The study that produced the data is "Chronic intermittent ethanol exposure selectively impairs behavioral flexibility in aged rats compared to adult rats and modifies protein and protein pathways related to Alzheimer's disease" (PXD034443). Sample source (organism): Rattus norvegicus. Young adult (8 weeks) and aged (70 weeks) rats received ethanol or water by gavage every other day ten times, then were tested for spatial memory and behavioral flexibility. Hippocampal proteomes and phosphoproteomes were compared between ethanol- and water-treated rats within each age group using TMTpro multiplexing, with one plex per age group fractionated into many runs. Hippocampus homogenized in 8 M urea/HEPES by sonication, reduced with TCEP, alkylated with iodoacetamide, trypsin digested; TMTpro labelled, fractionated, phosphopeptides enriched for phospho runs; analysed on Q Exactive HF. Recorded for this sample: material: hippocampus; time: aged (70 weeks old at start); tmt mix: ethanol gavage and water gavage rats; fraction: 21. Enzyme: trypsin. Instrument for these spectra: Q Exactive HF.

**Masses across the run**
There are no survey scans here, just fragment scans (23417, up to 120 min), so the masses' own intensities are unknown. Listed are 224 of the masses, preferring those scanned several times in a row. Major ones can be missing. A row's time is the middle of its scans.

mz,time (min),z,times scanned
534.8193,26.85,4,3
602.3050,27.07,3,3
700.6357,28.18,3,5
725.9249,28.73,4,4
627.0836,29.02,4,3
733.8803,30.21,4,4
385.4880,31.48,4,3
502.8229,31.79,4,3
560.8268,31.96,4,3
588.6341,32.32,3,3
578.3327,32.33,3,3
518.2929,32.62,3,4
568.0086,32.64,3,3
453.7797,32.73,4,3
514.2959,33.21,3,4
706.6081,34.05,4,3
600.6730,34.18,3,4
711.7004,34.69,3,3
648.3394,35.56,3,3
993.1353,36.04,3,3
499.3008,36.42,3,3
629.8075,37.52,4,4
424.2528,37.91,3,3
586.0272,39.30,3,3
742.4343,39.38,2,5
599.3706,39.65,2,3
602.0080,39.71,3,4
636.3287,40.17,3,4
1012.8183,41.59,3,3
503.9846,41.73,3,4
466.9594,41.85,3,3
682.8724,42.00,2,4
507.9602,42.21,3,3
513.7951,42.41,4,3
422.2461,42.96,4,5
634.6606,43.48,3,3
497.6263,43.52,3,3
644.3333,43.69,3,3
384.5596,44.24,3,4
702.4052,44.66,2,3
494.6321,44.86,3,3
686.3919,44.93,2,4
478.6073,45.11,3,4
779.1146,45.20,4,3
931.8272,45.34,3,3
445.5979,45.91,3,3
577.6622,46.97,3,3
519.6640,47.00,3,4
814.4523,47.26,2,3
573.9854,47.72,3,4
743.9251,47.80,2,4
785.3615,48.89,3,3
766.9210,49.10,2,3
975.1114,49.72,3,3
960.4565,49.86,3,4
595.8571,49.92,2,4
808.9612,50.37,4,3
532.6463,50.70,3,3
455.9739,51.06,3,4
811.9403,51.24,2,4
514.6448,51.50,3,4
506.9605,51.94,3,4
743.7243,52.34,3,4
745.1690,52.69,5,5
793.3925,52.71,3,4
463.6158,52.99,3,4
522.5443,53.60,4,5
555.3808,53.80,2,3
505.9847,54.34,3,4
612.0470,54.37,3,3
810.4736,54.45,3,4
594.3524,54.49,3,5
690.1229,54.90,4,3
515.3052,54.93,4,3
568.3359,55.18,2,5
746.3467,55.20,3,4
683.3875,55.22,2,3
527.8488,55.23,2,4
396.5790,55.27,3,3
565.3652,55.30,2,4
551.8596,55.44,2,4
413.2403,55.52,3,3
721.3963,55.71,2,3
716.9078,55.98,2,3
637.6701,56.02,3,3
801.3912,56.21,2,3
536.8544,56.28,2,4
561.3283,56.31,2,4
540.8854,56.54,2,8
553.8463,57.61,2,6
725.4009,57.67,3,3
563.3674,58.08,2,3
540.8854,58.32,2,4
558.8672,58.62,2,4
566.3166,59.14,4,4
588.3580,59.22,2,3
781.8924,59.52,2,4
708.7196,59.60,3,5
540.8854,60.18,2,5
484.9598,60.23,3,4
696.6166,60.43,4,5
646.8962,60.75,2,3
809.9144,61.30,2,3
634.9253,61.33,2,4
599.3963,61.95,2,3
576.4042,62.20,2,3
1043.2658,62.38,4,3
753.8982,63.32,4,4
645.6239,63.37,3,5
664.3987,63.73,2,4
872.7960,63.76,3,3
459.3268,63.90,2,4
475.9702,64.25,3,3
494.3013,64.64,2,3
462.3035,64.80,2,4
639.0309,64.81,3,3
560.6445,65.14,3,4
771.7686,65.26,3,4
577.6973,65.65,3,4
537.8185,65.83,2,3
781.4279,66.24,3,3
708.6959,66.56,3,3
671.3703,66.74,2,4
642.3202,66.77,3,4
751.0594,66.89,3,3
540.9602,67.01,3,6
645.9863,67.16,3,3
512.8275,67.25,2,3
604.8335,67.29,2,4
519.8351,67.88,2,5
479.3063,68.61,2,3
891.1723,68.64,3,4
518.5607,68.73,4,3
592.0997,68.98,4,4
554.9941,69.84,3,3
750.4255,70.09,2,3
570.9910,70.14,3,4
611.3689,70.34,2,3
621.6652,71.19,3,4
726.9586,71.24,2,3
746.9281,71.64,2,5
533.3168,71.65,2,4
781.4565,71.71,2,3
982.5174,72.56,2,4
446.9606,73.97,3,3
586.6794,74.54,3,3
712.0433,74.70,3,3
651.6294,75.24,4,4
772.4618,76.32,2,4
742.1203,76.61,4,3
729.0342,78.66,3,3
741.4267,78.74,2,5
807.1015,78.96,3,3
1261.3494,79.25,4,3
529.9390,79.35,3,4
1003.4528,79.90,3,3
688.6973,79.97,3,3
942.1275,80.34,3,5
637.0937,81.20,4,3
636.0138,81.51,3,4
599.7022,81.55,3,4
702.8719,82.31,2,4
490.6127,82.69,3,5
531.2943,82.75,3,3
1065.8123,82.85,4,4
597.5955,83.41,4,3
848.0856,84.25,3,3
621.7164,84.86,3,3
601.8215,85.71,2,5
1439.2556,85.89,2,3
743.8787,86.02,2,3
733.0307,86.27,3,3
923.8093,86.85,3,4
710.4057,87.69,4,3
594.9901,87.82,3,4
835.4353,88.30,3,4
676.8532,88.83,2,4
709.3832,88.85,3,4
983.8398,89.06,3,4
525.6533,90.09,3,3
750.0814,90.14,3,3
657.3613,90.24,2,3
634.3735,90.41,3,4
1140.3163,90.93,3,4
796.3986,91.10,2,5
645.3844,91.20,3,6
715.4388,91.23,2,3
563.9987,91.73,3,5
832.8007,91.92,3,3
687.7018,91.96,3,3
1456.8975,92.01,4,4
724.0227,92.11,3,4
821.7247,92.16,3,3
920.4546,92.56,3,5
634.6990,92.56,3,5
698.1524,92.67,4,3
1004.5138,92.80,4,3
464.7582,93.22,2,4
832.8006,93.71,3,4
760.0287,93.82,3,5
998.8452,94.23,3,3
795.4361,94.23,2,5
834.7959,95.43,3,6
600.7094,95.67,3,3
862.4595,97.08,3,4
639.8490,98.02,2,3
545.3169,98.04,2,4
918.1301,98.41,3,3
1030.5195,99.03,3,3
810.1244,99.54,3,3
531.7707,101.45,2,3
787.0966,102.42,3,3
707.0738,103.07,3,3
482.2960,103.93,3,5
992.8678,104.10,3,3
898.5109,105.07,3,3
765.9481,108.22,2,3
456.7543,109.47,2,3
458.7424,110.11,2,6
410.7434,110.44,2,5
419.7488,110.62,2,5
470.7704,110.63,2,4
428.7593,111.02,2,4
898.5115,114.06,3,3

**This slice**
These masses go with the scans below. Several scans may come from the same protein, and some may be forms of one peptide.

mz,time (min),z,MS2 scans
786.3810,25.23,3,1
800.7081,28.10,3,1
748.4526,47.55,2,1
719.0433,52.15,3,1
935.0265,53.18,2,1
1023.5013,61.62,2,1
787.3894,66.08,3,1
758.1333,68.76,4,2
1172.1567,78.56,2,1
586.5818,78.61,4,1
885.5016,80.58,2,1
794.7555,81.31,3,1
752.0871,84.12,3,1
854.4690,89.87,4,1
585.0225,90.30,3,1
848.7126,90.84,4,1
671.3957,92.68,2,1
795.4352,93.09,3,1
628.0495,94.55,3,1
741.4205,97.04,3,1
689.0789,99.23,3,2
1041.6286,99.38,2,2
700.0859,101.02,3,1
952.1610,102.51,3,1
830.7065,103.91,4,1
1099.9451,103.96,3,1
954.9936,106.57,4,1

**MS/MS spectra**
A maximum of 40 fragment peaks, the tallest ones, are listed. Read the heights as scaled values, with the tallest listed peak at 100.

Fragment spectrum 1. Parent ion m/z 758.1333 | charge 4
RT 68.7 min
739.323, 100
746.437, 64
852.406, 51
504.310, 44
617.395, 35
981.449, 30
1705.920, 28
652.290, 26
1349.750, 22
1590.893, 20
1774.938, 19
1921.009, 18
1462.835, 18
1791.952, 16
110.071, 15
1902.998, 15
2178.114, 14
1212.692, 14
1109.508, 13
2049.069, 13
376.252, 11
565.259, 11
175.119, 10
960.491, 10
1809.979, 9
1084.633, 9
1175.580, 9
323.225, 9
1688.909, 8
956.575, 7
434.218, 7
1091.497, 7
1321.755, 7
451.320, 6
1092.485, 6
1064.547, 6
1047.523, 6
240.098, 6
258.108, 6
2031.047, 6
Interpreted peaks: {"175.119": "y1+ +R", "434.218": "y3+ +QM", "565.259": "y4+ +M", "652.290": "y5+ +S", "739.323": "y6+ +S", "852.406": "y7+ +I", "981.449": "y8+ +E", "1109.508": "y9+ +Q", "376.252": "b1+ +(+304.21)-A", "504.310": "b2+ +Q", "617.395": "b3+ +L", "746.437": "b4+ +E", "956.575": "b6+ +PL", "1084.633": "b7+ +Q", "1212.692": "b8+ +Q", "1349.750": "b9+ +H", "1462.835": "b10+ +L", "1590.893": "b11+ +Q", "1705.920": "b12+ +D", "1921.009": "b14+ +SQ", "2049.069": "b15+ +Q", "2178.114": "b16+ +E", "1091.497": "y9-H2O+", "1092.485": "y9-NH3+", "1774.938": "b13-H2O+", "1902.998": "b14-H2O+", "2031.047": "b15-H2O+", "1321.755": "a9+", "240.098": "internal QE-H2O", "258.108": "internal QE", "110.071": "immonium H"}
Proposed sequence: (+304.21)-AQLEPLQQHLQDSQQEISSMQMR
Assignment confidence: 99%

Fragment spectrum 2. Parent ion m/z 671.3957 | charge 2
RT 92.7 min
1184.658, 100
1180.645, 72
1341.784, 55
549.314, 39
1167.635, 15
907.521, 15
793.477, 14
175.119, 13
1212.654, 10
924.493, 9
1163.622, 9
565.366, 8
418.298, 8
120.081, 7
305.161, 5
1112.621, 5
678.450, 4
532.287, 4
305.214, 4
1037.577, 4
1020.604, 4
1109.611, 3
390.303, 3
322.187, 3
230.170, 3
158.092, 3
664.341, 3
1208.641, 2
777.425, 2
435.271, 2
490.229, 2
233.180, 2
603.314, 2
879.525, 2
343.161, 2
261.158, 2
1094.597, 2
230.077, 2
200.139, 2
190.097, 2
Interpreted peaks: {"175.119": "y1+ +R", "322.187": "y2+ +F", "435.271": "y3+ +I", "549.314": "y4+ +N", "664.341": "y5+ +D", "777.425": "y6+ +I", "924.493": "y7+ +F", "418.298": "b1+ +(+304.21)-L", "565.366": "b2+ +F", "678.450": "b3+ +I", "793.477": "b4+ +D", "907.521": "b5+ +N", "1020.604": "b6+ +I", "158.092": "y1-NH3+", "305.161": "y2-NH3+", "532.287": "y4-NH3+", "390.303": "a1+", "879.525": "a5+", "1341.784": "precursor+", "343.161": "internal IDN", "490.229": "internal FIDN", "120.081": "immonium F", "305.214": "intact tag"}
Proposed sequence: (+304.21)-LFIDNIFR
Assignment confidence: 99%

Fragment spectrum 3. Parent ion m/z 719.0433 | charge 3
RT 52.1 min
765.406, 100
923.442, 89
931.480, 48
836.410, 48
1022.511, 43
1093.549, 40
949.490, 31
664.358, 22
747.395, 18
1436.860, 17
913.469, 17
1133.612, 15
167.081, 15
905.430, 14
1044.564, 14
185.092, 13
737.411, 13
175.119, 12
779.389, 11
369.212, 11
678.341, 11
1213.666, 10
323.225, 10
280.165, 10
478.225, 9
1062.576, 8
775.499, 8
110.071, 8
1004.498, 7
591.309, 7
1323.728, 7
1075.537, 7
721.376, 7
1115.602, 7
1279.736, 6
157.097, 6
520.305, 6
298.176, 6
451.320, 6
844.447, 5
Interpreted peaks: {"175.119": "y1+ +R", "478.225": "y4+ +SSE", "591.309": "y5+ +L", "678.341": "y6+ +S", "779.389": "y7+ +T", "836.410": "y8+ +G", "923.442": "y9+ +S", "1022.511": "y10+ +V", "1093.549": "y11+ +A", "520.305": "b2+ +(+304.21)-NT", "664.358": "b4+ +SG", "765.406": "b5+ +T", "949.490": "b7+ +PS", "1062.576": "b8+ +I", "1133.612": "b9+ +A", "905.430": "y9-H2O+", "1004.498": "y10-H2O+", "1075.537": "y11-H2O+", "747.395": "b5-H2O+", "844.447": "b6-H2O+", "931.480": "b7-H2O+", "1044.564": "b8-H2O+", "1115.602": "b9-H2O+", "737.411": "a5+", "157.097": "internal PS-CO", "167.081": "internal PS-H2O", "185.092": "internal PS", "280.165": "internal PSI-H2O", "298.176": "internal PSI", "369.212": "internal PSIA"}
Proposed sequence: (+304.21)-NTSGTPSIAVSGTSLSSER
Assignment confidence: 99%

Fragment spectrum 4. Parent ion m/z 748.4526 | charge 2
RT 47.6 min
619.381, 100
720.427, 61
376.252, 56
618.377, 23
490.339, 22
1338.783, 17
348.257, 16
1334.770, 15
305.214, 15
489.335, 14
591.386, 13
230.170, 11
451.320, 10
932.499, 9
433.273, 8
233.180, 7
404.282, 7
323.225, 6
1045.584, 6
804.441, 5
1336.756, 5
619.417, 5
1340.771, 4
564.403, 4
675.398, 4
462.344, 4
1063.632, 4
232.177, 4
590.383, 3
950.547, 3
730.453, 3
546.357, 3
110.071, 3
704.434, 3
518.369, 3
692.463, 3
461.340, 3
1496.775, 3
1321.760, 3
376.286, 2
Interpreted peaks: {"451.320": "y1+ +K(+304.21)", "564.403": "y2+ +I", "692.463": "y3+ +Q", "950.547": "y5+ +EE", "1063.632": "y6+ +I", "433.273": "b1+ +(+304.21)-Q", "546.357": "b2+ +I", "675.398": "b3+ +E", "804.441": "b4+ +E", "932.499": "b5+ +Q", "1045.584": "b6+ +I", "305.214": "intact tag"}
Proposed sequence: (+304.21)-QIEEQIK(+304.21)
Assignment confidence: 45%
Also possible: (+304.21)-QLEEQLK(+304.21), 45%

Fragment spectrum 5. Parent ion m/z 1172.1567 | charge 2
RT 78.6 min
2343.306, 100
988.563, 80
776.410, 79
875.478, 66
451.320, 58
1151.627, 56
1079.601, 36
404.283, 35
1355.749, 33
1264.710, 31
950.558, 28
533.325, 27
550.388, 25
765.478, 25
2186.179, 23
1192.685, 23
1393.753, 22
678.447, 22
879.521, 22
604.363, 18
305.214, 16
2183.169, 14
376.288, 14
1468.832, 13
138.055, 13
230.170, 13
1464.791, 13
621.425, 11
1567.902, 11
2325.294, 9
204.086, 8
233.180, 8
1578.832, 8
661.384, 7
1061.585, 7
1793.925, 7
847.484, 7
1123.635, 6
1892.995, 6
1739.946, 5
Interpreted peaks: {"451.320": "y1+ +K(+304.21)", "550.388": "y2+ +V", "621.425": "y3+ +A", "678.447": "y4+ +G", "765.478": "y5+ +S", "879.521": "y6+ +N", "950.558": "y7+ +A", "1079.601": "y8+ +E", "1192.685": "y9+ +I", "1355.749": "y10+ +Y", "1468.832": "y11+ +I", "1567.902": "y12+ +V", "1739.946": "y14+ +GD", "404.283": "b1+ +(+304.21)-V", "533.325": "b2+ +E", "604.363": "b3+ +A", "661.384": "b4+ +G", "776.410": "b5+ +D", "875.478": "b6+ +V", "988.563": "b7+ +I", "1151.627": "b8+ +Y", "1264.710": "b9+ +I", "1393.753": "b10+ +E", "1464.791": "b11+ +A", "1578.832": "b12+ +N", "1793.925": "b15+ +SGA", "1892.995": "b16+ +V", "1061.585": "y8-H2O+", "376.288": "a1+", "847.484": "a6+", "1123.635": "a8+", "2343.306": "precursor+", "305.214": "intact tag"}
Proposed sequence: (+304.21)-VEAGDVIYIEANSGAVK(+304.21)
Assignment confidence: 99%

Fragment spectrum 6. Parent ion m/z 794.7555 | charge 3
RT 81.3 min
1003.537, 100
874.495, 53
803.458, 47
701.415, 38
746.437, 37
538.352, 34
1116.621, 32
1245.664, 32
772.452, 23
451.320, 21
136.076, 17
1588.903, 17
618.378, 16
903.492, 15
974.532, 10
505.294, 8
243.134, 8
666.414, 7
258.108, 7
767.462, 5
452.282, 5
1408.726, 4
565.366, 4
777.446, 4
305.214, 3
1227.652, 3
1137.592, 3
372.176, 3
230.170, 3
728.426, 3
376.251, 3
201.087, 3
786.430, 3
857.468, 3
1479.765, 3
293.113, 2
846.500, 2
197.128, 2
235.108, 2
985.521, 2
Interpreted peaks: {"451.320": "y1+ +K(+304.21)", "538.352": "y2+ +S", "701.415": "y3+ +Y", "772.452": "y4+ +A", "903.492": "y5+ +M", "974.532": "y6+ +A", "1137.592": "y7+ +Y", "376.251": "b1+ +(+304.21)-A", "505.294": "b2+ +E", "618.378": "b3+ +L", "746.437": "b4+ +Q", "803.458": "b5+ +G", "874.495": "b6+ +A", "1003.537": "b7+ +E", "1116.621": "b8+ +I", "1245.664": "b9+ +E", "1408.726": "b10+ +Y", "1479.765": "b11+ +A", "728.426": "b4-H2O+", "786.430": "b5-NH3+", "857.468": "b6-NH3+", "985.521": "b7-H2O+", "1227.652": "b9-H2O+", "846.500": "a6+", "201.087": "internal AE", "235.108": "internal YA", "243.134": "internal EL", "258.108": "internal GAE", "293.113": "internal EY", "372.176": "internal EIE", "136.076": "immonium Y", "305.214": "intact tag"}
Proposed sequence: (+304.21)-AELQGAEIEYAMAYSK(+304.21)
Assignment confidence: 99%

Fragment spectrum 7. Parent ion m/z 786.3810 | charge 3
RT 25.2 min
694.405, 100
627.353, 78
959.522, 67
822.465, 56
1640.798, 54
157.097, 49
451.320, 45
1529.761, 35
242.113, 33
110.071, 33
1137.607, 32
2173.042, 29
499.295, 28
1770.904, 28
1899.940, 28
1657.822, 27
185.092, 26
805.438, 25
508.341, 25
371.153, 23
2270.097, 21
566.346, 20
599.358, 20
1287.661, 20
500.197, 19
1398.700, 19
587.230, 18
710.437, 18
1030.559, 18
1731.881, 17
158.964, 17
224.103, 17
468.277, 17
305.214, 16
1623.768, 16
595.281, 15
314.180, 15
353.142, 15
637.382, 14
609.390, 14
Interpreted peaks: {"451.320": "y1+ +K(+304.21)", "566.346": "y2+ +D", "637.382": "y3+ +A", "694.405": "y4+ +G", "822.465": "y5+ +Q", "959.522": "y6+ +H", "1030.559": "y7+ +A", "1287.661": "y9+ +EQ", "1529.761": "y11+ +NQ", "1657.822": "y12+ +Q", "1770.904": "y13+ +I", "1899.940": "y14+ +E", "2173.042": "y17+ +GSE", "2270.097": "y18+ +P", "185.092": "b2+ +SP", "242.113": "b3+ +G", "587.230": "b6+ +SEE", "805.438": "y5-NH3+", "1398.700": "y10-NH3+", "1640.798": "y12-NH3+", "224.103": "b3-H2O+", "157.097": "a2+", "371.153": "internal PGSE", "500.197": "internal PGSEE", "110.071": "immonium H", "305.214": "intact tag"}
Proposed sequence: SPGSEEIQNQEQAHQGADK(+304.21)
Assignment confidence: 99%

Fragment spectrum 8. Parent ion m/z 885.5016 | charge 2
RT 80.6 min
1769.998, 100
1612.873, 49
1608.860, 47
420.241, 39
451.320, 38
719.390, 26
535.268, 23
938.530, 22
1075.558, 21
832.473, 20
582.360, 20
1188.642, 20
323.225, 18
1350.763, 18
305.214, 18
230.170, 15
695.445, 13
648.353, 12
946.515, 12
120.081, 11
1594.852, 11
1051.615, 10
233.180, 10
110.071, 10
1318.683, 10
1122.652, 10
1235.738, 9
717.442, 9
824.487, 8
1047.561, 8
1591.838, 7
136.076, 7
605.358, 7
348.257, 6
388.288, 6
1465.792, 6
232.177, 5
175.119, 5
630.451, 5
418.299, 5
Interpreted peaks: {"451.320": "y1+ +K(+304.21)", "582.360": "y2+ +M", "695.445": "y3+ +L", "824.487": "y4+ +E", "938.530": "y5+ +N", "1051.615": "y6+ +I", "1122.652": "y7+ +A", "1235.738": "y8+ +I", "1350.763": "y9+ +D", "420.241": "b1+ +(+304.21)-N(+0.98)", "535.268": "b2+ +D", "648.353": "b3+ +I", "719.390": "b4+ +A", "832.473": "b5+ +I", "946.515": "b6+ +N", "1075.558": "b7+ +E", "1188.642": "b8+ +L", "1047.561": "a7+", "1769.998": "precursor+", "305.214": "intact tag"}
Proposed sequence: (+304.21)-N(+0.98)DIAINELMK(+304.21)
Assignment confidence: 99%

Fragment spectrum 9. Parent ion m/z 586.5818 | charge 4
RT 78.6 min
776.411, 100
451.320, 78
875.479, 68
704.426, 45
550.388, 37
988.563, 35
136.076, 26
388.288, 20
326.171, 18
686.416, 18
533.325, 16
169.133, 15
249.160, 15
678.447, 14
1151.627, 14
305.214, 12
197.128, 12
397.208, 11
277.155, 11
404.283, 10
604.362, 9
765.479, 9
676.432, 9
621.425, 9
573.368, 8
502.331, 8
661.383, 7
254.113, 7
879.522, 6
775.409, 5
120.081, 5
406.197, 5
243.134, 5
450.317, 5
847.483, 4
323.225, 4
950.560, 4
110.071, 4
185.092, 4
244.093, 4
The same neutral mass as scan 5, in a different charge state and at about the same time. Recurring here: that scan's b8+, y1+, y2+, y3+, y4+, y5+, y6+ and y7+.
Interpreted peaks: {"451.320": "y1+ +K(+304.21)", "550.388": "y2+ +V", "621.425": "y3+ +A", "678.447": "y4+ +G", "765.479": "y5+ +S", "879.522": "y6+ +N", "950.560": "y7+ +A", "404.283": "b1+ +(+304.21)-V", "533.325": "b2+ +E", "604.362": "b3+ +A", "661.383": "b4+ +G", "776.411": "b5+ +D", "875.479": "b6+ +V", "988.563": "b7+ +I", "1151.627": "b8+ +Y", "847.483": "a6+", "243.134": "internal IE", "244.093": "internal AGD", "249.160": "internal IY-CO", "277.155": "internal IY", "406.197": "internal YIE", "136.076": "immonium Y", "305.214": "intact tag"}
Proposed sequence: (+304.21)-VEAGDVIYIEANSGAVK(+304.21)
Assignment confidence: 99%

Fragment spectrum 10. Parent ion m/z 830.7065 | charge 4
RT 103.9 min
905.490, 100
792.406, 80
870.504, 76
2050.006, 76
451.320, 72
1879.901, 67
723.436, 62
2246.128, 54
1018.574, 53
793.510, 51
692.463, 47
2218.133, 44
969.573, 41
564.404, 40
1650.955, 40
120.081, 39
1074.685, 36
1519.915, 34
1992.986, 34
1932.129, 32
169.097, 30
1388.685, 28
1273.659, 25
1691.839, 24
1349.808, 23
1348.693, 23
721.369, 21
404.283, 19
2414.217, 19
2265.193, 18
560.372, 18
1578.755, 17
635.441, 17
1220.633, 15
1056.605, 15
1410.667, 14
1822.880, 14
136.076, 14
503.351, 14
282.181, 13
Interpreted peaks: {"451.320": "y1+ +K(+304.21)", "564.404": "y2+ +L", "635.441": "y3+ +A", "692.463": "y4+ +G", "793.510": "y5+ +T", "1074.685": "y8+ +PAI", "404.283": "b1+ +(+304.21)-V", "503.351": "b2+ +V", "560.372": "b3+ +G", "723.436": "b4+ +Y", "870.504": "b5+ +F", "969.573": "b6+ +V", "1056.605": "b7+ +S", "1273.659": "b9+ +GC(+57.02)", "1410.667": "b10+ +D(+21.98)", "1578.755": "b12+ +PA", "1691.839": "b13+ +I", "1822.880": "b14+ +M", "1879.901": "b15+ +G", "1992.986": "b16+ +I", "2050.006": "b17+ +G", "2246.128": "b19+ +PV", "2414.217": "b21+ +PA", "2218.133": "a19+", "169.097": "internal PA", "282.181": "internal PAI", "120.081": "immonium F", "136.076": "immonium Y"}
Proposed sequence: (+304.21)-VVGYFVSGC(+57.02)DPAIMGIGPVPAITGALK(+304.21) with a sodium ion in place of a proton (+21.982 Da); the site is not settled
Assignment confidence: 90%

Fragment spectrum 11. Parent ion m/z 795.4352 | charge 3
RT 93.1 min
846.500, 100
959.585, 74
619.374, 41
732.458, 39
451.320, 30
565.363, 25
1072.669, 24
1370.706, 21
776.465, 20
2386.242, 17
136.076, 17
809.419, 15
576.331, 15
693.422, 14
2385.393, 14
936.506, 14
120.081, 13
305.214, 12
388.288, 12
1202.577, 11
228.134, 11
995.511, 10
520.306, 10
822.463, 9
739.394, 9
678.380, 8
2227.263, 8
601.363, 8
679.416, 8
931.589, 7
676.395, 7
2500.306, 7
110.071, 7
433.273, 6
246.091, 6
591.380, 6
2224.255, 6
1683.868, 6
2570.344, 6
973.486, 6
Interpreted peaks: {"451.320": "y1+ +K(+304.21)", "565.363": "y2+ +N", "693.422": "y3+ +Q", "822.463": "y4+ +E", "936.506": "y5+ +N", "433.273": "b1+ +(+304.21)-Q", "520.306": "b2+ +S", "619.374": "b3+ +V", "732.458": "b4+ +L", "846.500": "b5+ +N", "959.585": "b6+ +I", "1072.669": "b7+ +I", "676.395": "y3-NH3+", "601.363": "b3-H2O+", "591.380": "a3+", "931.589": "a6+", "228.134": "internal LN", "246.091": "internal MN", "305.214": "intact tag"}
Proposed sequence: (+304.21)-QSVLNIIMNMNEQNK(+304.21)
Assignment confidence: 99%

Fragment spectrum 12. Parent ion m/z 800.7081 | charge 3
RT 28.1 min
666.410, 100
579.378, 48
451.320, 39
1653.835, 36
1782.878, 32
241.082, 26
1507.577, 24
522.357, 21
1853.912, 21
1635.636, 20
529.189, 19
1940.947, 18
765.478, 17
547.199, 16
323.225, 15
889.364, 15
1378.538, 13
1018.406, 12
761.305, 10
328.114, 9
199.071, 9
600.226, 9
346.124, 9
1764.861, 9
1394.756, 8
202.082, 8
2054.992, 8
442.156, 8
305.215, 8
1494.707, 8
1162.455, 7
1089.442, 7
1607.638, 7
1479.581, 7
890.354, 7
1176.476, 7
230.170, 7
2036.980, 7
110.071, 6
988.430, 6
Interpreted peaks: {"451.320": "y1+ +K(+304.21)", "522.357": "y2+ +A", "579.378": "y3+ +G", "666.410": "y4+ +S", "765.478": "y5+ +V", "1394.756": "y10+", "1653.835": "y13+ +GSD", "1782.878": "y14+ +E", "1853.912": "y15+ +A", "1940.947": "y16+ +S", "2054.992": "y17+ +N", "346.124": "b3+ +(+42.01)-SES", "547.199": "b5+ +NS", "1162.455": "b11+", "1378.538": "b13+ +SE", "1507.577": "b14+ +E", "1635.636": "b15+ +Q", "1764.861": "y14-H2O+", "2036.980": "y17-H2O+", "241.082": "b2-H2O+", "328.114": "b3-H2O+", "442.156": "b4-H2O+", "529.189": "b5-H2O+", "600.226": "b6-H2O+", "1479.581": "a14+", "1607.638": "a15+", "202.082": "internal SN", "305.215": "intact tag"}
Proposed sequence: (+42.01)-SESNSAEGSDRSEEQVSGAK(+304.21)
Assignment confidence: 99%

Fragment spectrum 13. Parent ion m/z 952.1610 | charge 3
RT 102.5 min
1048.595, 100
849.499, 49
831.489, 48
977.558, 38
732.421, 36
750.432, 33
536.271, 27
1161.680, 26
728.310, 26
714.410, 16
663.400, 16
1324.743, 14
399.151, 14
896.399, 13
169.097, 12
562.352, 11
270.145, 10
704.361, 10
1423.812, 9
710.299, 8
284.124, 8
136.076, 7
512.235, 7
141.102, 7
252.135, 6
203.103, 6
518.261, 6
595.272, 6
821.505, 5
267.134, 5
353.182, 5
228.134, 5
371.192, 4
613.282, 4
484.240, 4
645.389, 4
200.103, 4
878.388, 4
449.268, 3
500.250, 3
Interpreted peaks: {"267.134": "y2+ +TF", "536.271": "y5+ +PAT", "704.361": "y7+ +PA", "449.268": "b2+ +(+304.21)-GS", "562.352": "b3+ +I", "663.400": "b4+ +T", "750.432": "b5+ +S", "849.499": "b6+ +V", "977.558": "b7+ +Q", "1048.595": "b8+ +A", "1161.680": "b9+ +I", "1324.743": "b10+ +Y", "1423.812": "b11+ +V", "518.261": "y5-H2O+", "645.389": "b4-H2O+", "732.421": "b5-H2O+", "831.489": "b6-H2O+", "821.505": "a6+", "141.102": "internal PA-CO", "169.097": "internal PA", "200.103": "internal QA", "203.103": "internal TT", "228.134": "internal VQ", "252.135": "internal PAT-H2O", "270.145": "internal PAT", "284.124": "internal PAD", "371.192": "internal PATT", "399.151": "internal PADD", "512.235": "internal PADDL", "613.282": "internal PADDLT", "136.076": "immonium Y"}
Proposed sequence: (+304.21)-GSITSVQAIYVPADDLTDPAPATTF
Assignment confidence: 99%

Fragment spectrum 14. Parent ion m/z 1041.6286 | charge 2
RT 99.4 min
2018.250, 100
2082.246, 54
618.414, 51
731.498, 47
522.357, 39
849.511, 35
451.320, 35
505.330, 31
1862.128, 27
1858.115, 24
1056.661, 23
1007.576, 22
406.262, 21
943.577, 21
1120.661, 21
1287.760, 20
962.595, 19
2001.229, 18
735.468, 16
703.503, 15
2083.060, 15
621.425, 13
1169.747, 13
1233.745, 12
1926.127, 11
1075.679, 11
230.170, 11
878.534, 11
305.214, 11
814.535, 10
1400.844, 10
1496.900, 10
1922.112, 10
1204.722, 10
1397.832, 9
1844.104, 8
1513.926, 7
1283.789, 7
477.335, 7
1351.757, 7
Interpreted peaks: {"451.320": "y1+ +K(+304.21)", "522.357": "y2+ +A", "621.425": "y3+ +V", "735.468": "y4+ +N", "849.511": "y5+ +N", "962.595": "y6+ +I", "1075.679": "y7+ +L", "1204.722": "y8+ +E", "1351.757": "y9+ +M(+15.99)", "406.262": "b1+ +(+304.21)-T", "505.330": "b2+ +V", "618.414": "b3+ +L", "731.498": "b4+ +I", "878.534": "b5+ +M(+15.99)", "1007.576": "b6+ +E", "1120.661": "b7+ +L", "1233.745": "b8+ +I", "1287.760": "y9-CH4SO+", "1400.844": "y10-CH4SO+", "1513.926": "y11-CH4SO+", "814.535": "b5-CH4SO+", "943.577": "b6-CH4SO+", "1056.661": "b7-CH4SO+", "1169.747": "b8-CH4SO+", "1283.789": "b9-CH4SO+", "1397.832": "b10-CH4SO+", "1496.900": "b11-CH4SO+", "477.335": "a2+", "703.503": "a4+", "2082.246": "precursor+", "305.214": "intact tag"}
Proposed sequence: (+304.21)-TVLIM(+15.99)ELINNVAK(+304.21)
Assignment confidence: 99%

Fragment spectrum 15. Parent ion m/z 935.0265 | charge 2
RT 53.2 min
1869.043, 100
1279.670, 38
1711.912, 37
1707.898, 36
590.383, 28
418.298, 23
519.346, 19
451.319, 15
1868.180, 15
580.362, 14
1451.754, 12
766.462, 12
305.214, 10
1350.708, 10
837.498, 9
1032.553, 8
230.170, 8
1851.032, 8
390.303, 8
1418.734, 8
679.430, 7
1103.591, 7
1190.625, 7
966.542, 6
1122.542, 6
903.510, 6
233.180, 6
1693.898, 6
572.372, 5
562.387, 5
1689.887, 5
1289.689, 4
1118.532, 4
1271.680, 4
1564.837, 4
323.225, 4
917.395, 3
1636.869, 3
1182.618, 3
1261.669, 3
Interpreted peaks: {"451.319": "y1+ +K(+304.21)", "580.362": "y2+ +E", "679.430": "y3+ +V", "766.462": "y4+ +S", "837.498": "y5+ +A", "966.542": "y6+ +E", "1182.618": "y8+ +SE", "1279.670": "y9+ +P", "1350.708": "y10+ +A", "1451.754": "y11+ +T", "418.298": "b1+ +(+304.21)-L", "519.346": "b2+ +T", "590.383": "b3+ +A", "903.510": "b6+ +PSE", "1032.553": "b7+ +E", "1103.591": "b8+ +A", "1190.625": "b9+ +S", "1289.689": "b10+ +V", "1418.734": "b11+ +E", "1261.669": "y9-H2O+", "572.372": "b3-H2O+", "1271.680": "b10-H2O+", "390.303": "a1+", "562.387": "a3+", "1869.043": "precursor+", "305.214": "intact tag"}
Proposed sequence: (+304.21)-LTAPSEEASVEK(+304.21)
Assignment confidence: 99%

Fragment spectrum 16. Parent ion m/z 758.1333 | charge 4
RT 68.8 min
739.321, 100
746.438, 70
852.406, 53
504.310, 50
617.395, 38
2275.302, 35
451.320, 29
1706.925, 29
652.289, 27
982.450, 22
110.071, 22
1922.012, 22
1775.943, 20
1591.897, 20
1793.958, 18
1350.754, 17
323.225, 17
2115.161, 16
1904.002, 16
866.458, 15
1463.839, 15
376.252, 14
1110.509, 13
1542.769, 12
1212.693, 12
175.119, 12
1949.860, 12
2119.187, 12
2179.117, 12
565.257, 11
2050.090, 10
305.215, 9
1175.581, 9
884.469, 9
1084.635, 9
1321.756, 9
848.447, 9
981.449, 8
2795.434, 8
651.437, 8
Same precursor as scan 1 and at about the same time. The peaks in common include that scan's b7+, b8+, y1+, y4+, y5+, y6+, y7+ and y8+.
Interpreted peaks: {"175.119": "y1+ +R", "565.257": "y4+ +MQM", "652.289": "y5+ +S", "739.321": "y6+ +S", "852.406": "y7+ +I", "981.449": "y8+ +E", "376.252": "b1+ +(+304.21)-A", "504.310": "b2+ +Q", "617.395": "b3+ +L", "746.438": "b4+ +E", "1084.635": "b7+ +PLQ", "1212.693": "b8+ +Q", "110.071": "immonium H", "305.215": "intact tag"}
Proposed sequence: (+304.21)-AQLEPLQQHLQDSQQEISSMQMR
Assignment confidence: 99%

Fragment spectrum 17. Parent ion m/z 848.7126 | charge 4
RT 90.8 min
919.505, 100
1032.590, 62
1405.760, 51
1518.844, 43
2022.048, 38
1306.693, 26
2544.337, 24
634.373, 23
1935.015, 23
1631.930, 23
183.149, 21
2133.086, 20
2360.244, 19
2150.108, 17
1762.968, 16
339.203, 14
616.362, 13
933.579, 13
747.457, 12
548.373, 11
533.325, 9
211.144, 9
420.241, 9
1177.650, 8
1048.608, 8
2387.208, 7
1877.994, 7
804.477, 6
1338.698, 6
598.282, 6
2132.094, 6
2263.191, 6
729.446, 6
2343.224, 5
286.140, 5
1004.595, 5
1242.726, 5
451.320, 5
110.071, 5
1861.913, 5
Interpreted peaks: {"451.320": "y1+ +K(+304.21)", "548.373": "y2+ +P", "933.579": "y5+ +QTR", "1048.608": "y6+ +D", "1177.650": "y7+ +E", "1306.693": "y8+ +E", "1405.760": "y9+ +V", "1518.844": "y10+ +I", "1631.930": "y11+ +L", "1762.968": "y12+ +M", "1877.994": "y13+ +D", "1935.015": "y14+ +G", "2022.048": "y15+ +S", "2150.108": "y16+ +Q", "2263.191": "y17+ +I", "2360.244": "y18+ +P", "420.241": "b1+ +(+304.21)-D", "533.325": "b2+ +I", "634.373": "b3+ +T", "747.457": "b4+ +L", "804.477": "b5+ +G", "919.505": "b6+ +D", "1032.590": "b7+ +L", "1242.726": "b9+ +PI", "2132.094": "y16-H2O+", "2133.086": "y16-NH3+", "2343.224": "y18-NH3+", "616.362": "b3-H2O+", "729.446": "b4-H2O+", "1004.595": "a7+", "183.149": "internal LP-CO", "211.144": "internal LP", "286.140": "internal LGD", "339.203": "internal PIQ", "598.282": "internal PIQSGD"}
Proposed sequence: (+304.21)-DITLGDLPIQSGDMLIVEEDQTRPK(+304.21)
Assignment confidence: 99%

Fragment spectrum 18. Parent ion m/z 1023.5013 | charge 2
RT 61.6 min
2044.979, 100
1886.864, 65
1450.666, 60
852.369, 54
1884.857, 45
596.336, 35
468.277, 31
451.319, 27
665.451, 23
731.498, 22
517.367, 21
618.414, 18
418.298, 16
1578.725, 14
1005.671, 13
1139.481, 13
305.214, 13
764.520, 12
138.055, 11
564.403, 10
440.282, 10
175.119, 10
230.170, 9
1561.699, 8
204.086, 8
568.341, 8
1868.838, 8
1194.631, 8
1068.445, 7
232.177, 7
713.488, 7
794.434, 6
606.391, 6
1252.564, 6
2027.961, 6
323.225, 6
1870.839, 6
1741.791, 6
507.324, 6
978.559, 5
Interpreted peaks: {"175.119": "y1+ +R", "852.369": "y7+", "1068.445": "y9+ +TD", "1139.481": "y10+ +A", "1252.564": "y11+ +L", "1450.666": "y13+ +PT", "1578.725": "y14+ +Q", "468.277": "b1+ +(+304.21)-Y", "596.336": "b2+ +Q", "794.434": "b4+ +PT", "978.559": "b6+ +LA", "1194.631": "b8+ +TD", "1561.699": "y14-NH3+", "440.282": "a1+", "568.341": "a2+", "305.214": "intact tag"}
Proposed sequence: (+304.21)-YQPTLATDMGTMQER
Assignment confidence: 99%

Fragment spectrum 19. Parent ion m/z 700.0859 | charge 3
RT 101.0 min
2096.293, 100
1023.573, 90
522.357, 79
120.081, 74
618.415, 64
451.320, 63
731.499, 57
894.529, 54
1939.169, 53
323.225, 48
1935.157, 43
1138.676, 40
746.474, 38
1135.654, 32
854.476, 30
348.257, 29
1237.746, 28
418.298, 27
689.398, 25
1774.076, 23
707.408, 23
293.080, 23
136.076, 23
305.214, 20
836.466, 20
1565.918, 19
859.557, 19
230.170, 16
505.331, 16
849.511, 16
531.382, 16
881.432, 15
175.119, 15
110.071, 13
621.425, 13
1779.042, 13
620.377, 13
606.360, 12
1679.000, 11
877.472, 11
Compared with scan 14, this peptide measures about 15.99 Da heavier. Shared peaks include scan 14's b2+, b3+, b4+, y1+, y2+, y3+ and y5+. Shifted by that mass: that scan's b5+ to 894.529, b6+ to 1023.573.
Interpreted peaks: {"451.320": "y1+ +K(+304.21)", "522.357": "y2+ +A", "621.425": "y3+ +V", "849.511": "y5+ +NN", "505.331": "b2+ +(+304.21)-TV", "618.415": "b3+ +L", "731.499": "b4+ +I", "894.529": "b5+ +M(+31.99)", "1023.573": "b6+ +E", "305.214": "intact tag"}
Proposed sequence: (+304.21)-TVLIM(+31.99)ELINNVAK(+304.21)
Assignment confidence: 90%

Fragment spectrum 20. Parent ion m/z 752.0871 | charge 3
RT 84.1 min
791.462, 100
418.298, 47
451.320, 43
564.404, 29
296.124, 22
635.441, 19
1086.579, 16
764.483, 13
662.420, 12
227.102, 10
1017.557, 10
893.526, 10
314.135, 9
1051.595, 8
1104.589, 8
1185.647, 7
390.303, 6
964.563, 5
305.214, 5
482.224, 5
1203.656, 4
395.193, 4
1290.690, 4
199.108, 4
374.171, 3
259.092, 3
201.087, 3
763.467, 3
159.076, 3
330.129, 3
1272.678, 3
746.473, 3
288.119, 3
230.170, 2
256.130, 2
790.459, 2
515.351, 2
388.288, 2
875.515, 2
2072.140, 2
Interpreted peaks: {"451.320": "y1+ +K(+304.21)", "564.404": "y2+ +L", "635.441": "y3+ +A", "764.483": "y4+ +E", "893.526": "y5+ +E", "964.563": "y6+ +A", "1051.595": "y7+ +S", "418.298": "b1+ +(+304.21)-I", "515.351": "b2+ +P", "662.420": "b3+ +F", "791.462": "b4+ +E", "1017.557": "b6+ +PE", "1104.589": "b7+ +S", "1203.656": "b8+ +V", "1290.690": "b9+ +S", "746.473": "y4-H2O+", "875.515": "y5-H2O+", "1086.579": "b7-H2O+", "1185.647": "b8-H2O+", "1272.678": "b9-H2O+", "390.303": "a1+", "763.467": "a4+", "159.076": "internal SA", "199.108": "internal EP-CO", "201.087": "internal AE", "227.102": "internal EP", "259.092": "internal EE", "288.119": "internal SAE", "296.124": "internal PES-H2O", "314.135": "internal PES", "330.129": "internal AEE", "374.171": "internal PFE", "305.214": "intact tag"}
Proposed sequence: (+304.21)-IPFEPESVSAEEALK(+304.21)
Assignment confidence: 99%

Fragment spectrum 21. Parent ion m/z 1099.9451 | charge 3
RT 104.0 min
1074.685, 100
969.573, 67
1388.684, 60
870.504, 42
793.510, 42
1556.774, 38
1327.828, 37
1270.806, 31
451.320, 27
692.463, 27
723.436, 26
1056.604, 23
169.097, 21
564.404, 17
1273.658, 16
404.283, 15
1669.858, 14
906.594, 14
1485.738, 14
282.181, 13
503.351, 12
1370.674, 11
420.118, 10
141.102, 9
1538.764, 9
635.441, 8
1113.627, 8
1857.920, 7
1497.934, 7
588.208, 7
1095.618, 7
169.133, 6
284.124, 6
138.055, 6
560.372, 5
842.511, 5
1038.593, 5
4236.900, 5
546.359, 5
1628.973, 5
Against scan 10, this peptide measures about 21.98 Da lighter. Shared peaks include that scan's b7+, b9+, y1+, y2+, y3+, y4+, y5+ and y8+. Shifted by that mass: scan 10's b10+ to 1388.684, b12+ to 1556.774, b13+ to 1669.858, b15+ to 1857.920.
Interpreted peaks: {"451.320": "y1+ +K(+304.21)", "564.404": "y2+ +L", "635.441": "y3+ +A", "692.463": "y4+ +G", "793.510": "y5+ +T", "906.594": "y6+ +I", "1074.685": "y8+ +PA", "1270.806": "y10+ +PV", "1327.828": "y11+ +G", "1497.934": "y13+ +GI", "1628.973": "y14+ +M", "404.283": "b1+ +(+304.21)-V", "503.351": "b2+ +V", "560.372": "b3+ +G", "723.436": "b4+ +Y", "870.504": "b5+ +F", "969.573": "b6+ +V", "1056.604": "b7+ +S", "1113.627": "b8+ +G", "1273.658": "b9+ +C(+57.02)", "1388.684": "b10+ +D", "1485.738": "b11+ +P", "1556.774": "b12+ +A", "1669.858": "b13+ +I", "1857.920": "b15+ +MG", "1038.593": "b7-H2O+", "1095.618": "b8-H2O+", "1370.674": "b10-H2O+", "1538.764": "b12-H2O+", "842.511": "a5+", "141.102": "internal PA-CO", "169.097": "internal PA", "282.181": "internal PAI", "284.124": "internal DPA", "420.118": "internal SGC(+57.02)D"}
Proposed sequence: (+304.21)-VVGYFVSGC(+57.02)DPAIMGIGPVPAITGALK(+304.21)
Assignment confidence: 99%

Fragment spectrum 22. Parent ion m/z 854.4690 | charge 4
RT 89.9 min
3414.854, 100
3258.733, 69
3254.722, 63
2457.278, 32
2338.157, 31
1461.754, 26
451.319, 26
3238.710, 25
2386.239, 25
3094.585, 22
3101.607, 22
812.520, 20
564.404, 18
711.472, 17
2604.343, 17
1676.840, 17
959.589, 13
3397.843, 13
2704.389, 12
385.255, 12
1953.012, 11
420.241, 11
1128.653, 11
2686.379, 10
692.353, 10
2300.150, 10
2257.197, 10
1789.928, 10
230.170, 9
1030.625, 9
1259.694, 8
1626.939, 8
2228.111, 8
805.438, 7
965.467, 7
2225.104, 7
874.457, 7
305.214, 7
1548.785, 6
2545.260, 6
Interpreted peaks: nothing assigned
Proposed sequence: unassigned

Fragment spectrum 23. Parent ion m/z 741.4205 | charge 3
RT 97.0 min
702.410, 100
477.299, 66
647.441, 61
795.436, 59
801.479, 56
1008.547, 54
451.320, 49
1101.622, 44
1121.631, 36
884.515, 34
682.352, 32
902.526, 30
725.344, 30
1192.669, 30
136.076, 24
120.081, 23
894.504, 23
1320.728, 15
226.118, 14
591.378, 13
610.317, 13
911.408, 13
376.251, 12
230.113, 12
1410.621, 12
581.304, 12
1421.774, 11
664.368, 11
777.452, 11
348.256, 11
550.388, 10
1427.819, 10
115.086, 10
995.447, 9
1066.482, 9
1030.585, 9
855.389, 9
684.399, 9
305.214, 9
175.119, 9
Interpreted peaks: {"175.119": "y1+ +R", "581.304": "y5+", "682.352": "y6+ +T", "795.436": "y7+ +L", "894.504": "y8+ +V", "1008.547": "y9+ +N", "1121.631": "y10+ +L", "1192.669": "y11+ +A", "1320.728": "y12+ +Q", "1421.774": "y13+ +T", "376.251": "b1+ +(+304.21)-A", "477.299": "b2+ +T", "702.410": "b4+ +PQ", "801.479": "b5+ +V", "902.526": "b6+ +T", "1030.585": "b7+ +Q", "1101.622": "b8+ +A", "1427.819": "b11+ +LNV", "684.399": "b4-H2O+", "884.515": "b6-H2O+", "348.256": "a1+", "226.118": "internal PQ", "230.113": "internal TQ", "120.081": "immonium F", "305.214": "intact tag"}
Proposed sequence: (+304.21)-ATPQVTQALNVLTTTFGR
Assignment confidence: 99%

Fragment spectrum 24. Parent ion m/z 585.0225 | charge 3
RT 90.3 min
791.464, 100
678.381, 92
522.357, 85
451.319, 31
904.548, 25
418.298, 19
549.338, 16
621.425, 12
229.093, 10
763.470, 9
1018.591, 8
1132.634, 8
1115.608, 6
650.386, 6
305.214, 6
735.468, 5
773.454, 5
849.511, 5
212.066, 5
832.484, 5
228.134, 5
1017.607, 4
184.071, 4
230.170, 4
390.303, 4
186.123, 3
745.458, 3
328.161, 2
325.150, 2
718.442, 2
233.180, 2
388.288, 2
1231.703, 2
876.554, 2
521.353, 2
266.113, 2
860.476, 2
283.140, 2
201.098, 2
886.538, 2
Relative to scan 14, this peptide measures about 329.20 Da lighter. Shared peaks include scan 14's y1+, y2+, y3+, y4+ and y5+. Moved by the same mass: that scan's b5+ to 549.338 (b2+ here), b6+ to 678.381 (b3+ here), b7+ to 791.464 (b4+ here), b8+ to 904.548 (b5+ here).
Interpreted peaks: {"451.319": "y1+ +K(+304.21)", "522.357": "y2+ +A", "621.425": "y3+ +V", "735.468": "y4+ +N", "849.511": "y5+ +N", "418.298": "b1+ +(+304.21)-I", "549.338": "b2+ +M", "678.381": "b3+ +E", "791.464": "b4+ +L", "904.548": "b5+ +I", "1018.591": "b6+ +N", "1132.634": "b7+ +N", "1231.703": "b8+ +V", "718.442": "y4-NH3+", "832.484": "y5-NH3+", "773.454": "b4-H2O+", "886.538": "b5-H2O+", "1115.608": "b7-NH3+", "390.303": "a1+", "650.386": "a3+", "763.470": "a4+", "876.554": "a5+", "201.098": "internal NN-CO", "228.134": "internal IN", "229.093": "internal NN", "328.161": "internal NNV", "305.214": "intact tag"}
Proposed sequence: (+304.21)-IMELINNVAK(+304.21)
Assignment confidence: 99%

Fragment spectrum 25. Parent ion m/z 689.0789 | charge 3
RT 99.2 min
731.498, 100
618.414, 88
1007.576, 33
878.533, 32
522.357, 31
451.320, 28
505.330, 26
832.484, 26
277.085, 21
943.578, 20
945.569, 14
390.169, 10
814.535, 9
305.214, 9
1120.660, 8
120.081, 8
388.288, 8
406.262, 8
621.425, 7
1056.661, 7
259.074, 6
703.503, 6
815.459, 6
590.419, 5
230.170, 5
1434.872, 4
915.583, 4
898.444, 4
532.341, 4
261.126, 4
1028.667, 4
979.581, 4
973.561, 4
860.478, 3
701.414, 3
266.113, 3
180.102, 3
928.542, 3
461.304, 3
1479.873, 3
Compared with scan 14, this peptide measures about 17.03 Da lighter. Recurring here: scan 14's b3+, b4+, b5+, b6+, b7+, y1+, y2+ and y3+. Shifted by that mass: that scan's y5+ to 832.484, y6+ to 945.569.
Interpreted peaks: {"451.320": "y1+ +K(+304.21)", "522.357": "y2+ +A", "621.425": "y3+ +V", "832.484": "y5+ +NN(-17.03)", "945.569": "y6+ +I", "406.262": "b1+ +(+304.21)-T", "505.330": "b2+ +V", "618.414": "b3+ +L", "731.498": "b4+ +I", "878.533": "b5+ +M(+15.99)", "1007.576": "b6+ +E", "1120.660": "b7+ +L", "701.414": "y4-NH3+", "815.459": "y5-NH3+", "928.542": "y6-NH3+", "814.535": "b5-CH4SO+", "943.578": "b6-CH4SO+", "1056.661": "b7-CH4SO+", "1479.873": "b11-CH4SO+", "590.419": "a3+", "703.503": "a4+", "979.581": "a6+", "259.074": "internal M(+15.99)E-H2O", "261.126": "internal IM(+15.99)", "277.085": "internal M(+15.99)E", "390.169": "internal IM(+15.99)E", "305.214": "intact tag"}
Proposed sequence: (+304.21)-TVLIM(+15.99)ELINN(-17.03)VAK(+304.21)
Assignment confidence: 65%
Also possible: (+304.21)-TVLIM(+15.99)ELIN(-17.03)NVAK(+304.21), 5%

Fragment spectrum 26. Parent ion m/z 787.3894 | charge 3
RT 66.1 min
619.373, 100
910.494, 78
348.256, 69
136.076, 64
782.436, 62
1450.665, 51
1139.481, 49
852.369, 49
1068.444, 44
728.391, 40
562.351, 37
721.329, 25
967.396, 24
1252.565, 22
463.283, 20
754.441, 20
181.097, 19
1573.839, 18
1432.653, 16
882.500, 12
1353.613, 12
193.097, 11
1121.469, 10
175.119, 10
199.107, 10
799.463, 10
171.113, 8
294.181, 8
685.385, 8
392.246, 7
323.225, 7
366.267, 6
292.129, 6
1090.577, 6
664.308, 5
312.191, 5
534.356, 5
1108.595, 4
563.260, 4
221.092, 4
Relative to scan 18, this peptide measures about 314.16 Da heavier. Recurring here: scan 18's y1+, y7+, y9+, y10+, y11+ and y13+. Shifted by that mass: scan 18's b1+ to 782.436 (b5+ here), b2+ to 910.494 (b6+ here), b4+ to 1108.595 (b8+ here).
Interpreted peaks: {"175.119": "y1+ +R", "563.260": "y4+ +MQE", "664.308": "y5+ +T", "721.329": "y6+ +G", "852.369": "y7+ +M", "967.396": "y8+ +D", "1068.444": "y9+ +T", "1139.481": "y10+ +A", "1252.565": "y11+ +L", "1353.613": "y12+ +T", "1450.665": "y13+ +P", "392.246": "b1+ +(+304.21)-S", "463.283": "b2+ +A", "562.351": "b3+ +V", "619.373": "b4+ +G", "782.436": "b5+ +Y", "910.494": "b6+ +Q", "1108.595": "b8+ +PT", "1121.469": "y10-H2O+", "1432.653": "y13-H2O+", "1090.577": "b8-H2O+", "534.356": "a3+", "754.441": "a5+", "882.500": "a6+", "171.113": "internal AV", "181.097": "internal PT-H2O", "193.097": "internal GY-CO", "199.107": "internal PT", "221.092": "internal GY", "292.129": "internal YQ", "294.181": "internal PTL-H2O", "312.191": "internal PTL", "136.076": "immonium Y"}
Proposed sequence: (+304.21)-SAVGYQPTLATDMGTMQER
Assignment confidence: 99%

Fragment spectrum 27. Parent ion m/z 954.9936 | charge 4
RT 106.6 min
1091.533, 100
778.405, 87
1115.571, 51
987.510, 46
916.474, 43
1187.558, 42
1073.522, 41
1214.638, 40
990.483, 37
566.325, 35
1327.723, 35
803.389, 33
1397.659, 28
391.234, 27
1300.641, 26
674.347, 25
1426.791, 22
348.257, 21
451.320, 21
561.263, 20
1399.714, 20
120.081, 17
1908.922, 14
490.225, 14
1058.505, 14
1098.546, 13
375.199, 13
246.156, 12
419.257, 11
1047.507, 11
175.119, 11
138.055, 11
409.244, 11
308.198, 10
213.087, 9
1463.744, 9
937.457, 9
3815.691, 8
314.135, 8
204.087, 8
Interpreted peaks: {"175.119": "y1+ +R", "246.156": "y2+ +A", "375.199": "y3+ +E", "490.225": "y4+ +D", "561.263": "y5+ +A", "674.347": "y6+ +L", "803.389": "y7+ +E", "916.474": "y8+ +L", "987.510": "y9+ +A", "1115.571": "y10+ +Q", "1214.638": "y11+ +V", "1327.723": "y12+ +L", "1426.791": "y13+ +V", "419.257": "b1+ +(+304.21)-N", "566.325": "b2+ +F", "778.405": "b4+ +PD", "990.483": "b6+ +PD", "1091.533": "b7+ +T", "1098.546": "y10-NH3+", "1073.522": "b7-H2O+", "213.087": "internal PD", "308.198": "internal PPL", "314.135": "internal PDT", "409.244": "internal TPPL", "120.081": "immonium F"}
Proposed sequence: (+304.21)-NFPDPDTPPLTIFSSNDDIVLVQALELADEAR
Assignment confidence: 99%

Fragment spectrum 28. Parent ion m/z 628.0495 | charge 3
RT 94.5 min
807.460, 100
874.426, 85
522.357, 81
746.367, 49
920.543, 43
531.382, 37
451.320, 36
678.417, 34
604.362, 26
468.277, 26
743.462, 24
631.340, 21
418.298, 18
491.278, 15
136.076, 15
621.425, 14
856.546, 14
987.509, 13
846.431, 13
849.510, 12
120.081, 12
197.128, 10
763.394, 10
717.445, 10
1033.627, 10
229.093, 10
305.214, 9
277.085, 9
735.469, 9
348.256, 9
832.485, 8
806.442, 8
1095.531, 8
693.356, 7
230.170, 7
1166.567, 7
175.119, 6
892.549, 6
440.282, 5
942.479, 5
Relative to scan 14, the neutral mass is about 200.12 Da lighter. Recurring here: that scan's y1+, y2+, y3+, y4+ and y5+. Moved by the same mass: scan 14's b3+ to 418.298 (b1+ here), b4+ to 531.382 (b2+ here), b5+ to 678.417 (b3+ here), b6+ to 807.460 (b4+ here), b7+ to 920.543 (b5+ here).
Interpreted peaks: {"451.320": "y1+ +K(+304.21)", "522.357": "y2+ +A", "621.425": "y3+ +V", "735.469": "y4+ +N", "849.510": "y5+ +N", "418.298": "b1+ +(+304.21)-L", "531.382": "b2+ +I", "678.417": "b3+ +M(+15.99)", "807.460": "b4+ +E", "920.543": "b5+ +L", "1033.627": "b6+ +I", "832.485": "y5-NH3+", "743.462": "b4-CH4SO+", "856.546": "b5-CH4SO+", "892.549": "a5+", "229.093": "internal NN", "277.085": "internal M(+15.99)E", "305.214": "intact tag"}
Proposed sequence: (+304.21)-LIM(+15.99)ELINNVAK(+304.21)
Assignment confidence: 99%

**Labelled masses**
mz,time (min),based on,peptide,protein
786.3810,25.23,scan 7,SPGSEEIQNQEQAHQGADK(+304.21),Sytl5
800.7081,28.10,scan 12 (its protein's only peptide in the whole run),(+42.01)-SESNSAEGSDRSEEQVSGAK(+304.21),Hacl1 (rests on one peptide)
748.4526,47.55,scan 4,(+304.21)-QIEEQIK(+304.21) (I or L uncertain),Eps15
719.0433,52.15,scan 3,(+304.21)-NTSGTPSIAVSGTSLSSER,Sytl5
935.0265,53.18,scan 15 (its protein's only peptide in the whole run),(+304.21)-LTAPSEEASVEK(+304.21),Ppp1r16a (rests on one peptide)
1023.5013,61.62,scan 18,(+304.21)-YQPTLATDMGTMQER,Atp5f1b
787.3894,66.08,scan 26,(+304.21)-SAVGYQPTLATDMGTMQER,Atp5f1b
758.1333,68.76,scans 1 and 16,(+304.21)-AQLEPLQQHLQDSQQEISSMQMR,Eps15
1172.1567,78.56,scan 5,(+304.21)-VEAGDVIYIEANSGAVK(+304.21),Ruvbl1
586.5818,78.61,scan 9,(+304.21)-VEAGDVIYIEANSGAVK(+304.21),Ruvbl1
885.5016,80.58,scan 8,(+304.21)-N(+0.98)DIAINELMK(+304.21),Psmd7
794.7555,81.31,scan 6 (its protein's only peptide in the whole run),(+304.21)-AELQGAEIEYAMAYSK(+304.21),Mydgf (rests on one peptide)
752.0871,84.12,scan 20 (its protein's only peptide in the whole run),(+304.21)-IPFEPESVSAEEALK(+304.21),a variant or close relative of Elp1 (rests on one peptide)
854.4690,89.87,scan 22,unassigned,-
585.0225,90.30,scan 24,(+304.21)-IMELINNVAK(+304.21),Atp5f1b
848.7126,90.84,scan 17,(+304.21)-DITLGDLPIQSGDMLIVEEDQTRPK(+304.21),Yod1
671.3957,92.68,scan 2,(+304.21)-LFIDNIFR,Atp5f1b
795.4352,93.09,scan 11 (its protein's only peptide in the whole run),(+304.21)-QSVLNIIMNMNEQNK(+304.21),Mtmr6 (rests on one peptide)
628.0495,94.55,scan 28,(+304.21)-LIM(+15.99)ELINNVAK(+304.21),Atp5f1b
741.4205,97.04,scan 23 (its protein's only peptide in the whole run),(+304.21)-ATPQVTQALNVLTTTFGR,Brat1 (rests on one peptide)
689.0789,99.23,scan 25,(+304.21)-TVLIM(+15.99)ELINN(-17.03)VAK(+304.21) (uncertain),"Atp5f1b, if the peptide is right"
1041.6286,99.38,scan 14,(+304.21)-TVLIM(+15.99)ELINNVAK(+304.21),Atp5f1b
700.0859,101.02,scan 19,(+304.21)-TVLIM(+31.99)ELINNVAK(+304.21),Atp5f1b
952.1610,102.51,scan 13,(+304.21)-GSITSVQAIYVPADDLTDPAPATTF,Atp5f1b
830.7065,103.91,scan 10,(+304.21)-VVGYFVSGC(+57.02)DPAIMGIGPVPAITGALK(+304.21) with a sodium ion in place of a proton (+21.982 Da) (unlocalised),Acaa2
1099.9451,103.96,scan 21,(+304.21)-VVGYFVSGC(+57.02)DPAIMGIGPVPAITGALK(+304.21),Acaa2
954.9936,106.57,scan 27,(+304.21)-NFPDPDTPPLTIFSSNDDIVLVQALELADEAR,Yod1

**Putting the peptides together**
- Scans 1, 4 and 16: 2 peptides of Epidermal growth factor receptor pathway substrate 15 (Eps15, A0A8I5YC99). These scans cover residues 443-449 and 509-531 of its 933 residues.
- Scans 2, 13, 14, 18, 19, 24, 26 and 28: 7 peptides of ATP synthase F(1) complex catalytic subunit beta, mitochondrial (Atp5f1b, P10719). These scans cover residues 213-225, 303-310, 327-345 and 352-376 of its 529 residues. Scan 25 may belong here too.
- Scans 3 and 7: 2 peptides of Synaptotagmin-like protein 5 (Sytl5, Q812E4). These scans cover residues 147-165 and 304-322 of its 753 residues.
- Scans 17 and 27: 2 peptides of Ubiquitin thioesterase OTU1 (Yod1, Q32Q05). These scans cover residues 99-123 and 269-300 of its 343 residues.